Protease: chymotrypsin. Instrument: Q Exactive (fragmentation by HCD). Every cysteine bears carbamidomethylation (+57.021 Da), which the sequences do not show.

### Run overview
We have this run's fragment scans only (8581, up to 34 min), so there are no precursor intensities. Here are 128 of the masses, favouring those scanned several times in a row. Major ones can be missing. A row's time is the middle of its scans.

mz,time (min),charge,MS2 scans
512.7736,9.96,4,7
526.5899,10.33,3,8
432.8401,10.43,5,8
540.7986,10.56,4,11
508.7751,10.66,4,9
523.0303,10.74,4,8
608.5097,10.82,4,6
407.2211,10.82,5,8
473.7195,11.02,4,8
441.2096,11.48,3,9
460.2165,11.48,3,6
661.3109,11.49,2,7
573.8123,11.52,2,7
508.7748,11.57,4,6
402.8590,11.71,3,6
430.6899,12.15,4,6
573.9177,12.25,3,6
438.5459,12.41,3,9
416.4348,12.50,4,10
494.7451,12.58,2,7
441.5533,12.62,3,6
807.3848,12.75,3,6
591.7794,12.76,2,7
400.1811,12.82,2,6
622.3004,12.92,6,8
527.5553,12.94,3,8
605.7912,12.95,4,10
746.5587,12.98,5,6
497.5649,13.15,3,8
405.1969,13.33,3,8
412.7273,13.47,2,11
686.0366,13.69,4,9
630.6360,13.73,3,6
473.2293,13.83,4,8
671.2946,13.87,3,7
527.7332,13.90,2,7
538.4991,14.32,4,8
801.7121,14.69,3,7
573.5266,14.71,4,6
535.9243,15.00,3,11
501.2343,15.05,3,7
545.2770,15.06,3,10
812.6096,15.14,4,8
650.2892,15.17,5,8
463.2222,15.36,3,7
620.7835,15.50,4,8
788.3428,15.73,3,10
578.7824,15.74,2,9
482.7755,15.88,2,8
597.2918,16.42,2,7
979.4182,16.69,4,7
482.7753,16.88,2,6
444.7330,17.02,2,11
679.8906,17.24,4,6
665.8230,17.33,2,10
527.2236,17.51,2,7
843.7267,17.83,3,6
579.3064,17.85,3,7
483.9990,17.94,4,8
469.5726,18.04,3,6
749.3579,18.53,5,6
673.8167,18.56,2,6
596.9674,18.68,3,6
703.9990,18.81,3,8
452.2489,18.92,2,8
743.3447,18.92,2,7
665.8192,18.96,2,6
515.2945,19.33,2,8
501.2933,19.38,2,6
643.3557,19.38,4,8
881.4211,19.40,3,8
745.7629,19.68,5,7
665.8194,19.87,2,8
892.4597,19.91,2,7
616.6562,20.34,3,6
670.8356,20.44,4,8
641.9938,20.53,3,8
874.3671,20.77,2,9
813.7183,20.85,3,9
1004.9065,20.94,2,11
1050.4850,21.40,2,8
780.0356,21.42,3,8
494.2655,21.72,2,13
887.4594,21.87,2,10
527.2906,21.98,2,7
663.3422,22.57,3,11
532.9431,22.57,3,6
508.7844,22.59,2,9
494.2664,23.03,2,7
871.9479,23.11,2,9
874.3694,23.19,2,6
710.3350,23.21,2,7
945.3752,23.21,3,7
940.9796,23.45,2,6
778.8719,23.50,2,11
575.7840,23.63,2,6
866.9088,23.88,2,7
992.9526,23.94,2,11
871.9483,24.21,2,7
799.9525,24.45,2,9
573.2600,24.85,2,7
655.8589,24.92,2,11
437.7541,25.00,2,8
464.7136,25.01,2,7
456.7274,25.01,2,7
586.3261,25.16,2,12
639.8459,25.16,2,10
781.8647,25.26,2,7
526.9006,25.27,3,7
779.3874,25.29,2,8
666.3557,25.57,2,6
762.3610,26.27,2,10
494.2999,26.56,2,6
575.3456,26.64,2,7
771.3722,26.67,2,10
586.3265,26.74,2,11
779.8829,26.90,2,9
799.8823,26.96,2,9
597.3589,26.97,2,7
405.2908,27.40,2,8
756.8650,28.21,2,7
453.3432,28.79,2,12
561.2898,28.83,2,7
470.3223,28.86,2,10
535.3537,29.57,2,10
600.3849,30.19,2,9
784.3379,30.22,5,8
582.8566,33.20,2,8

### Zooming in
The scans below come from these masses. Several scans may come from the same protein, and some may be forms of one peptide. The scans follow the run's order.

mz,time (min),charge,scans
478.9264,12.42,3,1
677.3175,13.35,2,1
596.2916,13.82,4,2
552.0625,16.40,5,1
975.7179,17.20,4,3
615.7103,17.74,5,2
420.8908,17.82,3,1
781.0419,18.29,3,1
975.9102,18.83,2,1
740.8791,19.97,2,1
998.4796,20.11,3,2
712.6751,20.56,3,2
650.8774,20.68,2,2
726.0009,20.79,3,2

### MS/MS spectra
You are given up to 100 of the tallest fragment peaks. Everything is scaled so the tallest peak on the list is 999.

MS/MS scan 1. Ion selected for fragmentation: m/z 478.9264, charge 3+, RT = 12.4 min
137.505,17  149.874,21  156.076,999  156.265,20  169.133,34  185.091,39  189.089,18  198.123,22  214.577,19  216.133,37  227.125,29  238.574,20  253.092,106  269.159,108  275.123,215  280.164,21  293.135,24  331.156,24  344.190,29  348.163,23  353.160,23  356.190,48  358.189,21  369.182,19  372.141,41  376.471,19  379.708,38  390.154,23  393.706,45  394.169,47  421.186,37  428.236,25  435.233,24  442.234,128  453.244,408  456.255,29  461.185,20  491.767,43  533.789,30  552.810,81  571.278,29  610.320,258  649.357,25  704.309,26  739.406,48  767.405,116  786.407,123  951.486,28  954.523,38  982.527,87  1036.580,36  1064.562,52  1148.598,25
Fragment annotation:
- 156.076: y1
- 185.091: int(PS)
- 198.123: b2-H2O
- 216.133: b2
- 227.125: y4^2
- 269.159: y2
- 331.156: b3
- 356.190: y3
- 358.189: b6^2
- 393.706: b7^2
- 435.233: y4-H2O
- 442.234: b8^2
- 453.244: y4
- 456.255: int(VREA)
- 491.767: b9^2
- 552.810: y10^2
- 610.320: y11^2
- 649.357: y6
- 786.407: b7
- 982.527: b9
- 1148.598: b11-H2O
Likeliest peptide: SKDVREAPVPSLH - 99%

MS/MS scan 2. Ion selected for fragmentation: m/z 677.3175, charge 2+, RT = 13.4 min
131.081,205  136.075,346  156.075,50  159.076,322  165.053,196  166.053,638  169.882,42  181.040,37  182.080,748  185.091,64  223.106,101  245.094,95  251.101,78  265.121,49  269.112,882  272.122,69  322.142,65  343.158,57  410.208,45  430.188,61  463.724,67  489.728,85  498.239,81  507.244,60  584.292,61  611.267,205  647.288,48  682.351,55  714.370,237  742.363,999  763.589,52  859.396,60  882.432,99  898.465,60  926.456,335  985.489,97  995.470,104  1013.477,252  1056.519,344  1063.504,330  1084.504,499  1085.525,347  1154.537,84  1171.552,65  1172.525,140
Fragment annotation:
- 131.081: a2
- 136.075: immonium Y
- 159.076: b2
- 182.080: y1
- 185.091: int(PS)
- 251.101: y2-H2O
- 269.112: y2
- 272.122: int(PSS)
- 322.142: y3-H2O
- 343.158: int(PSSA)
- 430.188: int(PSSAS)
- 463.724: b9^2
- 498.239: b10-H2O^2
- 507.244: b10^2
- 611.267: y6
- 714.370: a7
- 742.363: b7
- 926.456: b9
- 985.489: a10
- 995.470: b10-H2O
- 1013.477: b10
- 1056.519: a11
- 1063.504: y10
- 1084.504: b11
- 1154.537: b12-NH3
- 1171.552: b12
Likeliest peptide: SAMPRAQPSSASY as its M+1 isotope - 99%

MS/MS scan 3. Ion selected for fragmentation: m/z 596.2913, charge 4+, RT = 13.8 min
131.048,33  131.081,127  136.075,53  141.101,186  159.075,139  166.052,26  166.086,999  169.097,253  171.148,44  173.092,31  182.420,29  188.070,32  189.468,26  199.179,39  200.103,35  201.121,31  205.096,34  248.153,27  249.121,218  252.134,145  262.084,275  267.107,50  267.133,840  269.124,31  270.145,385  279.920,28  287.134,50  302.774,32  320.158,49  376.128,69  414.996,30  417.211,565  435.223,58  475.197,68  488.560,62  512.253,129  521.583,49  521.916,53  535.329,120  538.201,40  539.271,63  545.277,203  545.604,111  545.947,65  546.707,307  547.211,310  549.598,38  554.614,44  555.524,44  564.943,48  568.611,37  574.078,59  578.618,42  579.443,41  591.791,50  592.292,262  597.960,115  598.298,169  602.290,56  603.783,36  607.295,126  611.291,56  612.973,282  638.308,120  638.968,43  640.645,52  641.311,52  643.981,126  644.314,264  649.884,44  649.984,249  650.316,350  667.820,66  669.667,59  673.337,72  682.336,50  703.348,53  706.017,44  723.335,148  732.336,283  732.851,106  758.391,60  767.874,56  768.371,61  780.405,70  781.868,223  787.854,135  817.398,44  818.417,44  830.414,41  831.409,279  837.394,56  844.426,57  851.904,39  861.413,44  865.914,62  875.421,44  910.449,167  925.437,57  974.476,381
Fragment annotation:
- 131.081: int(SA-CO)
- 141.101: int(PA-CO)
- 159.075: int(SA)
- 166.086: y1
- 169.097: int(PA)
- 173.092: int(AT)
- 200.103: int(AQ)
- 249.121: y2-H2O
- 252.134: int(PAT-H2O)
- 262.084: b2
- 267.133: y2
- 269.124: int(SAQ-H2O)
- 270.145: int(PAT)
- 287.134: int(SAQ)
- 320.158: y3-H2O
- 376.128: b3
- 417.211: y4-H2O
- 435.223: y4
- 475.197: b4
- 488.560: b12^3
- 521.583: b13^3
- 521.916: b13^3 M+1
- 545.277: y5-H2O
- 554.614: b14^3
- 591.791: prec-H2O^4
- 603.783: b10^2
- 607.295: b16^3
- 649.984: b17^3
- 650.316: b17^3 M+1
- 667.820: b11^2
- 682.336: b18^3
- 703.348: y7-H2O
- 706.017: b19^3
- 723.335: b12-H2O^2
- 732.336: b12^2
- 767.874: y14-H2O^2
- 768.371: y14-NH3^2
- 781.868: b13^2
- 830.414: b7
- 831.409: b14^2
- 865.914: b15-H2O^2
- 910.449: b16^2
- 974.476: b17^2
Likeliest peptide: TCNVKARSCEKEVVSAQPATF - 99%

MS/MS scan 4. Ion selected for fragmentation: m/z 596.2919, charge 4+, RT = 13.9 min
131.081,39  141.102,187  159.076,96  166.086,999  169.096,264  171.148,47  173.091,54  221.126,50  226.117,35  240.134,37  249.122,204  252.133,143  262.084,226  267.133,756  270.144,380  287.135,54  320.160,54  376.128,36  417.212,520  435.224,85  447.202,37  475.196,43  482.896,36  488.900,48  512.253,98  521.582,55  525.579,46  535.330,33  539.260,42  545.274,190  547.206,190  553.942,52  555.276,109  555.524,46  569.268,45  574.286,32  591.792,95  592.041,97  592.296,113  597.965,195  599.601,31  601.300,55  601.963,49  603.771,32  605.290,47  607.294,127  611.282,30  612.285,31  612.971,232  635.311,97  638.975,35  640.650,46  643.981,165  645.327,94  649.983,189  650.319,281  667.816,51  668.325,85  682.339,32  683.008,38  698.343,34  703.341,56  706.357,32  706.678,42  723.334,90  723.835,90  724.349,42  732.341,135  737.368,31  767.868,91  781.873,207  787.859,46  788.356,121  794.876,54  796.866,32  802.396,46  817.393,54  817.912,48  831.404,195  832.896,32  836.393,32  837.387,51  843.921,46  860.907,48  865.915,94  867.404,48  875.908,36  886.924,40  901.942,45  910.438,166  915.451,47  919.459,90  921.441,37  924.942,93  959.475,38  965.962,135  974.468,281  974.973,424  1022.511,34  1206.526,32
The same precursor as scan 3 and at about the same time. Shared peaks include that scan's b16^2, b16^3, b17^2, b17^3, b18^3, y1, y2 and y4.
Fragment annotation:
- 131.081: int(SA-CO)
- 141.102: int(PA-CO)
- 159.076: int(SA)
- 166.086: y1
- 169.096: int(PA)
- 173.091: int(AT)
- 226.117: int(QP)
- 249.122: y2-H2O
- 252.133: int(PAT-H2O)
- 262.084: b2
- 267.133: y2
- 270.144: int(PAT)
- 287.135: int(SAQ)
- 320.160: y3-H2O
- 376.128: b3
- 417.212: y4-H2O
- 435.224: y4
- 447.202: a4
- 475.196: b4
- 521.582: b13^3
- 545.274: y5-H2O
- 591.792: prec-H2O^4
- 592.041: prec-NH3^4
- 592.296: prec-NH3^4 M+1
- 603.771: b10^2
- 607.294: b16^3
- 649.983: b17^3
- 650.319: b17^3 M+1
- 667.816: b11^2
- 682.339: b18^3
- 703.341: y7-H2O
- 723.334: b12-H2O^2
- 723.835: b12-NH3^2
- 724.349: y13-H2O^2
- 732.341: b12^2
- 767.868: y14-H2O^2
- 781.873: b13^2
- 802.396: y8-H2O
- 831.404: b14^2
- 865.915: b15-H2O^2
- 901.942: b16-NH3^2
- 910.438: b16^2
- 965.962: b17-NH3^2
- 974.468: b17^2
- 974.973: b17^2 M+1
- 1206.526: b10
Likeliest peptide: TCNVKARSCEKEVVSAQPATF - 99%

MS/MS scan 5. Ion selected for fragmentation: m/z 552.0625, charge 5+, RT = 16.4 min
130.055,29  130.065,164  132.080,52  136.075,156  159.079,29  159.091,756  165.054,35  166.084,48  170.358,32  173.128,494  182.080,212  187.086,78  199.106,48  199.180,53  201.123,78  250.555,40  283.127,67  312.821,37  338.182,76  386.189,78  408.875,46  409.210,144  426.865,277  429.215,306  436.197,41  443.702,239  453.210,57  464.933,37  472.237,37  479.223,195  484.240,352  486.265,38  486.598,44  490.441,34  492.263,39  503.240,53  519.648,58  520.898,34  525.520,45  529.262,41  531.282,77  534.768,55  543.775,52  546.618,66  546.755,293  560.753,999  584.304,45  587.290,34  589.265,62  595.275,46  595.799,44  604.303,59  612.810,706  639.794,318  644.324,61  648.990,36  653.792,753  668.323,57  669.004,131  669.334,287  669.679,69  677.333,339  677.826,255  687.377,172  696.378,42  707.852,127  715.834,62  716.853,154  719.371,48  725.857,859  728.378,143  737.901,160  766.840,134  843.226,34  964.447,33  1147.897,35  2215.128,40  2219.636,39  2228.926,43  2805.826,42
Fragment annotation:
- 136.075: immonium Y
- 159.091: immonium W
- 182.080: y1
- 201.123: a2
- 338.182: y2
- 386.189: b6^2
- 408.875: y10^3
- 436.197: b10^3
- 443.702: b7^2
- 453.210: y3
- 479.223: b8^2
- 484.240: y12^3
- 560.753: b9^2
- 584.304: y9^2
- 612.810: y10^2
- 653.792: b10^2
- 668.323: y11-H2O^2
- 677.333: y11^2
- 716.853: y12-H2O^2
- 725.857: y12^2
- 766.840: b12^2
Likeliest peptide: DLDRRDDAYWPEGKRVAMEDRY - 99%

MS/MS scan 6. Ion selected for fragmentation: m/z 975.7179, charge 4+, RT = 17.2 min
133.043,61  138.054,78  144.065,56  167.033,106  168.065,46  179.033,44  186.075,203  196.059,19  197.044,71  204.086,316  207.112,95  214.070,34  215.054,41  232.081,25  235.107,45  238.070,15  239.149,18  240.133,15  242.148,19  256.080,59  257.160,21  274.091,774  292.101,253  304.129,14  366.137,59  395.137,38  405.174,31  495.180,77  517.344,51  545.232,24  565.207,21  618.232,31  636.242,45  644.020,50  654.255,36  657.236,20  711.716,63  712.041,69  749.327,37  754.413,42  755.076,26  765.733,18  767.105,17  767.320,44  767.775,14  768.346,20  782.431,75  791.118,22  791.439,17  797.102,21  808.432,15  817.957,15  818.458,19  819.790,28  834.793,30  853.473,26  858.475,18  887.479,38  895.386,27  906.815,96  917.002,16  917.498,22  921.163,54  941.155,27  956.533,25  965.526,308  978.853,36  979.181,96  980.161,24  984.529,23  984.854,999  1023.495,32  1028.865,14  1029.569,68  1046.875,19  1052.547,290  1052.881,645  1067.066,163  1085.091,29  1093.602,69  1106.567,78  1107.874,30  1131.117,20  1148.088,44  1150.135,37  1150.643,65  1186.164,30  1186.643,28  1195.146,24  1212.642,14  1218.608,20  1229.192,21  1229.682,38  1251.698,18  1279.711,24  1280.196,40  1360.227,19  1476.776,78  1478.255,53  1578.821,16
Fragment annotation:
- 133.043: immonium C(cam)
- 138.054: oxonium HexNAc fragment
- 144.065: oxonium HexNAc fragment
- 168.065: oxonium HexNAc-2H2O
- 186.075: oxonium HexNAc-H2O
- 204.086: oxonium HexNAc
- 207.112: a2
- 235.107: b2
- 242.148: int(IQ)
- 257.160: int(QK)
- 274.091: oxonium NeuAc-H2O
- 292.101: oxonium NeuAc
- 366.137: oxonium HexHexNAc
- 395.137: b3
- 517.344: y4
- 565.207: b5-H2O
- 636.242: b6-H2O
- 644.020: y17^3
- 654.255: b6
- 657.236: oxonium HexHexNAcNeuAc
- 749.327: b7-H2O
- 767.105: y20^3
- 782.431: y13^2
- 817.957: y14^2
- 818.458: y14^2 M+1
- 819.790: y22^3
- 853.473: y23^3
- 895.386: b8
- 906.815: y24^3
- 917.002: y16^2
- 917.498: y16^2 M+1
- 941.155: b25^3
- 956.533: y17-H2O^2
- 965.526: y17^2
- 984.854: Y0^3
- 1023.495: b9
- 1029.569: y18^2
- 1052.547: Y1^3
- 1052.881: Y1^3 M+1
- 1085.091: y19-NH3^2
- 1093.602: y19^2
- 1150.135: y20^2
- 1150.643: y20^2 M+1
- 1218.608: b22^2
- 1229.192: y22^2
- 1279.711: y23^2
- 1476.776: Y0^2
Likeliest peptide: SFCTSAIQKPPTAPPERQPQVDRTKL + O-linked sugar of composition HexNAc1Hex1NeuAc2 (+947.323 Da) (site open) - 90%

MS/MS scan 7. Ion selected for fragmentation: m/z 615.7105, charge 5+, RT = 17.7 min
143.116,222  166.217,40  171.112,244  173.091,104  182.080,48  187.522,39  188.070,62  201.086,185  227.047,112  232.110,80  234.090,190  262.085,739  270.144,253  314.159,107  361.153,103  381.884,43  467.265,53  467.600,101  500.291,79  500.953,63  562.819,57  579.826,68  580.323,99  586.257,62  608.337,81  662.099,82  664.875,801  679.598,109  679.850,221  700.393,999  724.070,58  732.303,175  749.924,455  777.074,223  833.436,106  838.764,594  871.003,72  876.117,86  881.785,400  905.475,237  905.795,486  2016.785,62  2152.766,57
Fragment annotation:
- 143.116: int(VA-CO)
- 171.112: int(VA)
- 173.091: int(AE-CO)
- 201.086: int(AE)
- 234.090: a2
- 262.085: b2
- 361.153: b3
- 467.265: y13^3
- 500.291: y14^3
- 579.826: y10^2
- 664.875: y12^2
- 700.393: y13^2
- 732.303: b13^2
- 749.924: y14^2
- 777.074: y21^3
- 838.764: y23^3
- 871.003: y16^2
- 881.785: y24^3
- 905.475: y25^3
Likeliest peptide: TCVAEGQCQRGSEIVAGLEKMPARRASL - 90%

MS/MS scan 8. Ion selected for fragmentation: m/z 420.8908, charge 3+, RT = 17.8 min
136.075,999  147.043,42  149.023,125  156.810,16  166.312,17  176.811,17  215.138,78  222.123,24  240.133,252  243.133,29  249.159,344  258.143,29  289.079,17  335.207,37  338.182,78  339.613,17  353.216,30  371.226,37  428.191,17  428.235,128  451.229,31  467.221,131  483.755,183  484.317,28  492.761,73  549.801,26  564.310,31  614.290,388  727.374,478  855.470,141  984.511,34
Fragment annotation:
- 136.075: immonium Y
- 215.138: int(IE-CO)
- 240.133: int(EK-H2O)
- 243.133: int(IE)
- 249.159: a2
- 258.143: int(EK)
- 338.182: y2
- 353.216: int(IEK-H2O)
- 371.226: int(IEK)
- 428.235: y6^2
- 467.221: y3
- 483.755: y7-H2O^2
- 492.761: y7^2
- 614.290: y4
- 727.374: y5
- 855.470: y6
- 984.511: y7
Likeliest peptide: YIEKLFERY - 99%

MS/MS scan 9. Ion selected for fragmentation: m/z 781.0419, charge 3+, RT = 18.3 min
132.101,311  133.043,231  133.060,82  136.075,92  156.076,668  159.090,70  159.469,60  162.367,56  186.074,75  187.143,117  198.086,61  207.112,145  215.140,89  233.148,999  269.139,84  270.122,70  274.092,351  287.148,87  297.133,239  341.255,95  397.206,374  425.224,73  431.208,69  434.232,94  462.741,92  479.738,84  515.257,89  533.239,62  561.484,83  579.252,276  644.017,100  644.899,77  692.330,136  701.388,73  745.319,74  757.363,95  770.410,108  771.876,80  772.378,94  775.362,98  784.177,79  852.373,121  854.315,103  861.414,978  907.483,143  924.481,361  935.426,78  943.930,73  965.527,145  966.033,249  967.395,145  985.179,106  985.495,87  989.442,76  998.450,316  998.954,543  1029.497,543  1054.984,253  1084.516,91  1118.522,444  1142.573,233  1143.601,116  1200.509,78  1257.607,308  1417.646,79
Fragment annotation:
- 132.101: y1
- 133.043: immonium C(cam)
- 215.140: y2-H2O
- 233.148: y2
- 341.255: b3
- 397.206: int(PALD)
- 431.208: b8^2
- 462.741: y8^2
- 479.738: b9^2
- 515.257: b10^2
- 579.252: int(PESHQ)
- 692.330: y12^2
- 701.388: b7
- 775.362: prec-NH3^3
- 861.414: b8
- 924.481: y8
- 989.442: b18-H2O^2
- 998.450: b18^2
- 998.954: b18^2 M+1
- 1029.497: b10
- 1054.984: b19^2
- 1084.516: y9
- 1142.573: b11
- 1257.607: b12
- 1417.646: b13
Likeliest peptide: KLVESSGCPALDCPESHQITL - 99%

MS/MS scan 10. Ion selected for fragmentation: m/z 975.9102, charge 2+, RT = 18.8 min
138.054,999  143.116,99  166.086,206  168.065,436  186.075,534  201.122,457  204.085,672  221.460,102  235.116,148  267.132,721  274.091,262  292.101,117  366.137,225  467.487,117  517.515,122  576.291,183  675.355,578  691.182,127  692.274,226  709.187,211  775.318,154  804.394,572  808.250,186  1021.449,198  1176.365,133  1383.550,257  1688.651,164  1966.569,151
Fragment annotation:
- 166.086: y1
- 235.116: b2
- 267.132: y2
- 576.291: b5
- 675.355: b6
- 692.274: b12^2
- 804.394: b7
- 1021.449: b9
- 1383.550: b12
Likeliest peptide: HPNQVVEGCCSDMAVTF - 99%

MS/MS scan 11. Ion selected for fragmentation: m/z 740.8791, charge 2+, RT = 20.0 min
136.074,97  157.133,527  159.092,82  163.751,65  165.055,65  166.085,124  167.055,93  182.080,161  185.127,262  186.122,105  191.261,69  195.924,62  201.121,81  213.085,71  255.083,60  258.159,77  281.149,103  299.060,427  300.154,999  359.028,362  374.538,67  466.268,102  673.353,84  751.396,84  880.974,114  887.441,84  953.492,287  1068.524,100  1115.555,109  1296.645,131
Fragment annotation:
- 136.074: immonium Y
- 157.133: a2
- 182.080: y1
- 185.127: b2
- 186.122: int(GK)
- 281.149: y2
- 300.154: b3
- 466.268: y4
- 751.396: y7
- 953.492: y9
- 1068.524: y10
- 1296.645: y12
Likeliest peptide: LADLDTTDGLGKVY - 99%

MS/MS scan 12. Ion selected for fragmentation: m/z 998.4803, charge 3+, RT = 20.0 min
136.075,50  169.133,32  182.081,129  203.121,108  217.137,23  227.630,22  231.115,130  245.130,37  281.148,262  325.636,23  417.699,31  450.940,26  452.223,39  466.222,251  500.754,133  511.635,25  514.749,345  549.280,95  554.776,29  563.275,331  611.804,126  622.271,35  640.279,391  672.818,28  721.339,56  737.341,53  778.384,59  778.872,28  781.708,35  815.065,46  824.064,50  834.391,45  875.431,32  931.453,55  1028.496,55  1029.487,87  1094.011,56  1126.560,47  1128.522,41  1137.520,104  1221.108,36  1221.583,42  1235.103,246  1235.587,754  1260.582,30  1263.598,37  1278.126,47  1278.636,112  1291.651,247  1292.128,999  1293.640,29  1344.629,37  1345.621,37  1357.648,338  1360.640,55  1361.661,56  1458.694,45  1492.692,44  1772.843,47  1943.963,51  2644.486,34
Fragment annotation:
- 136.075: immonium Y
- 182.081: y1
- 281.148: y2
- 417.699: b8^2
- 466.222: b9^2
- 514.749: b10^2
- 563.275: b11^2
- 611.804: b12^2
- 622.271: b6-H2O
- 640.279: b6
- 737.341: b7
- 834.391: b8
- 931.453: b9
- 1028.496: b10
- 1128.522: b22-NH3^2
- 1235.103: b24^2
- 1291.651: b25^2
Likeliest peptide: GPQYGHPPPPPPPPEYGPHADSPVLMVY - 90%

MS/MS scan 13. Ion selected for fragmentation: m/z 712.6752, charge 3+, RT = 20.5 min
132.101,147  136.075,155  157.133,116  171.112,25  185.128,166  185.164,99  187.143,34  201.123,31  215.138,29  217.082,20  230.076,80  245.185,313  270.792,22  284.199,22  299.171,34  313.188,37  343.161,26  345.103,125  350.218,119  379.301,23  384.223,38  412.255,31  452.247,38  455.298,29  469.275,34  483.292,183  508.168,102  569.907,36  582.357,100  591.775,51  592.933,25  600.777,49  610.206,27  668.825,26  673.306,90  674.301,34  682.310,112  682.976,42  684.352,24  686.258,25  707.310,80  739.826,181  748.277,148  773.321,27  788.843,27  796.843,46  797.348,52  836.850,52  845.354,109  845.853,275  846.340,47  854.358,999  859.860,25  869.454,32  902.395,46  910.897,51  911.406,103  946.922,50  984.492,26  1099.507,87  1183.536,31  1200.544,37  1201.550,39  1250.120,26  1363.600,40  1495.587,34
Fragment annotation:
- 132.101: y1
- 136.075: immonium Y
- 157.133: int(IA-CO)
- 185.128: int(IA)
- 185.164: a2
- 217.082: int(DT)
- 230.076: int(DN)
- 245.185: y2
- 343.161: int(NDI)
- 345.103: int(DND)
- 350.218: b3
- 508.168: int(YDND)
- 591.775: b10-H2O^2
- 600.777: b10^2
- 673.306: b11-H2O^2
- 682.310: b11^2
- 739.826: b12^2
- 796.843: b13^2
- 797.348: b13^2 M+1
- 845.354: b14-H2O^2
- 845.853: b14-NH3^2
- 854.358: b14^2
- 869.454: b7
- 902.395: b15-NH3^2
- 910.897: b15^2
- 911.406: b15^2 M+1
- 1099.507: b9
- 1183.536: b10-NH3
- 1200.544: b10
- 1201.550: b10 M+1
- 1363.600: b11
Likeliest peptide: IVHKEFDDDTYDNDIALL - 99%

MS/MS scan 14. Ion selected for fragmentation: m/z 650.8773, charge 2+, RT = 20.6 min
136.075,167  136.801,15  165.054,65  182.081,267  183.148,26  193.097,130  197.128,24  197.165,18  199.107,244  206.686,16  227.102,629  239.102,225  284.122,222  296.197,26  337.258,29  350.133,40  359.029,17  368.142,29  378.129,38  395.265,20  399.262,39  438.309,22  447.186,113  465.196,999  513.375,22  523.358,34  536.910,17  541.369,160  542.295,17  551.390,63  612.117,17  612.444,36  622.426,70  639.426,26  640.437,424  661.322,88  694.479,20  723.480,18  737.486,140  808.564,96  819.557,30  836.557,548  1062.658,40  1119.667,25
Fragment annotation:
- 136.075: immonium Y
- 182.081: y1
- 197.128: int(VP)
- 199.107: int(PE-CO)
- 227.102: int(PE)
- 239.102: y2
- 284.122: int(PEG)
- 296.197: int(VVP)
- 337.258: b3-H2O
- 350.133: y3-H2O
- 368.142: y3
- 395.265: int(VVPV)
- 399.262: int(LSVV)
- 447.186: y4-H2O
- 465.196: y4
- 513.375: a5
- 523.358: b5-H2O
- 541.369: b5
- 612.444: a6
- 622.426: b6-H2O
- 640.437: b6
- 661.322: y6
- 737.486: b7
- 808.564: a8
- 836.557: b8
- 1062.658: b10
- 1119.667: b11
Likeliest peptide: KLLSVVPVPEGY - 99%

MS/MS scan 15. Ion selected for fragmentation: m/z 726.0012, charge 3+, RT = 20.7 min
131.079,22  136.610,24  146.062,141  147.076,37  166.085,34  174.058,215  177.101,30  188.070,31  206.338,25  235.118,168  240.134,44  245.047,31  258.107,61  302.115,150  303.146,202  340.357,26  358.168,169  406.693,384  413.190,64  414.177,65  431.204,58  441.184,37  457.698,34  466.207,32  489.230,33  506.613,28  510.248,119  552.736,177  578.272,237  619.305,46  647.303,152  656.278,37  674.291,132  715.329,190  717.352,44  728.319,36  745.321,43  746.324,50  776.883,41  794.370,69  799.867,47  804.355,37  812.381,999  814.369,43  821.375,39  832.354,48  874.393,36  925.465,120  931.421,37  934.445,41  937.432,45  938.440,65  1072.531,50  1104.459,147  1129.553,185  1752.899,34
Fragment annotation:
- 146.062: a1
- 166.085: y1
- 174.058: b1
- 235.118: int(PH)
- 258.107: int(QE)
- 302.115: b2
- 303.146: y2
- 358.168: y5^2
- 406.693: y6^2
- 413.190: y3-H2O
- 414.177: y3-NH3
- 431.204: y3
- 510.248: int(PHFQ)
- 552.736: b10^2
- 578.272: y4
- 647.303: int(PHFQH)
- 656.278: b5-H2O
- 674.291: b5
- 715.329: y5
- 745.321: b6
- 799.867: b14^2
- 804.355: a7
- 812.381: y6
- 832.354: b7
- 925.465: y7
- 937.432: b16^2
- 1072.531: y8
- 1104.459: b10
- 1129.553: y9
Likeliest peptide: (+42.01)-MQEKDASSQGFLPHFQHF - 99%

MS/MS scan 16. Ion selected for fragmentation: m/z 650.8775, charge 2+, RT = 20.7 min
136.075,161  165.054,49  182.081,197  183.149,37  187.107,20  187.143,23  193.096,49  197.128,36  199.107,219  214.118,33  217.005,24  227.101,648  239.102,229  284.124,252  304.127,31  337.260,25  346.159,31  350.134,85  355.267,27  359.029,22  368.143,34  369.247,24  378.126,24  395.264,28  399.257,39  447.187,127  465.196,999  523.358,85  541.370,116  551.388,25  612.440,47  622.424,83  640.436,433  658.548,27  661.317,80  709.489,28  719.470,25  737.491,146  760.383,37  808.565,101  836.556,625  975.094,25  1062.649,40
Same precursor as scan 14 and at about the same time. The peaks in common include that scan's b7, b8, b10, y1, y2, y3, y4 and y6.
Fragment annotation:
- 136.075: immonium Y
- 182.081: y1
- 187.107: int(SV)
- 197.128: int(VP)
- 199.107: int(PE-CO)
- 227.101: int(PE)
- 239.102: y2
- 284.124: int(PEG)
- 337.260: b3-H2O
- 350.134: y3-H2O
- 355.267: b3
- 368.143: y3
- 369.247: b7^2
- 395.264: int(VVPV)
- 399.257: int(LSVV)
- 447.187: y4-H2O
- 465.196: y4
- 523.358: b5-H2O
- 541.370: b5
- 612.440: a6
- 622.424: b6-H2O
- 640.436: b6
- 661.317: y6
- 709.489: a7
- 719.470: b7-H2O
- 737.491: b7
- 760.383: y7
- 808.565: a8
- 836.556: b8
- 1062.649: b10
Likeliest peptide: KLLSVVPVPEGY - 99%

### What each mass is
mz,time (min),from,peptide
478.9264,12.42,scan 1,SKDVREAPVPSLH
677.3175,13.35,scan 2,SAMPRAQPSSASY as its M+1 isotope
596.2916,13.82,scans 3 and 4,TCNVKARSCEKEVVSAQPATF
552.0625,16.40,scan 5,DLDRRDDAYWPEGKRVAMEDRY
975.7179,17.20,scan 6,"SFCTSAIQKPPTAPPERQPQVDRTKL and O-linked sugar of composition HexNAc1Hex1NeuAc2 (+947.323 Da), position not fixed by the fragments"
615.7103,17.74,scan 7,TCVAEGQCQRGSEIVAGLEKMPARRASL
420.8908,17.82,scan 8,YIEKLFERY
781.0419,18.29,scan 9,KLVESSGCPALDCPESHQITL
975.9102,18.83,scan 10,HPNQVVEGCCSDMAVTF
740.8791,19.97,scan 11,LADLDTTDGLGKVY
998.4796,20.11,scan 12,GPQYGHPPPPPPPPEYGPHADSPVLMVY
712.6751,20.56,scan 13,IVHKEFDDDTYDNDIALL
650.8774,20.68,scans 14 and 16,KLLSVVPVPEGY
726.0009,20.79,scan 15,(+42.01)-MQEKDASSQGFLPHFQHF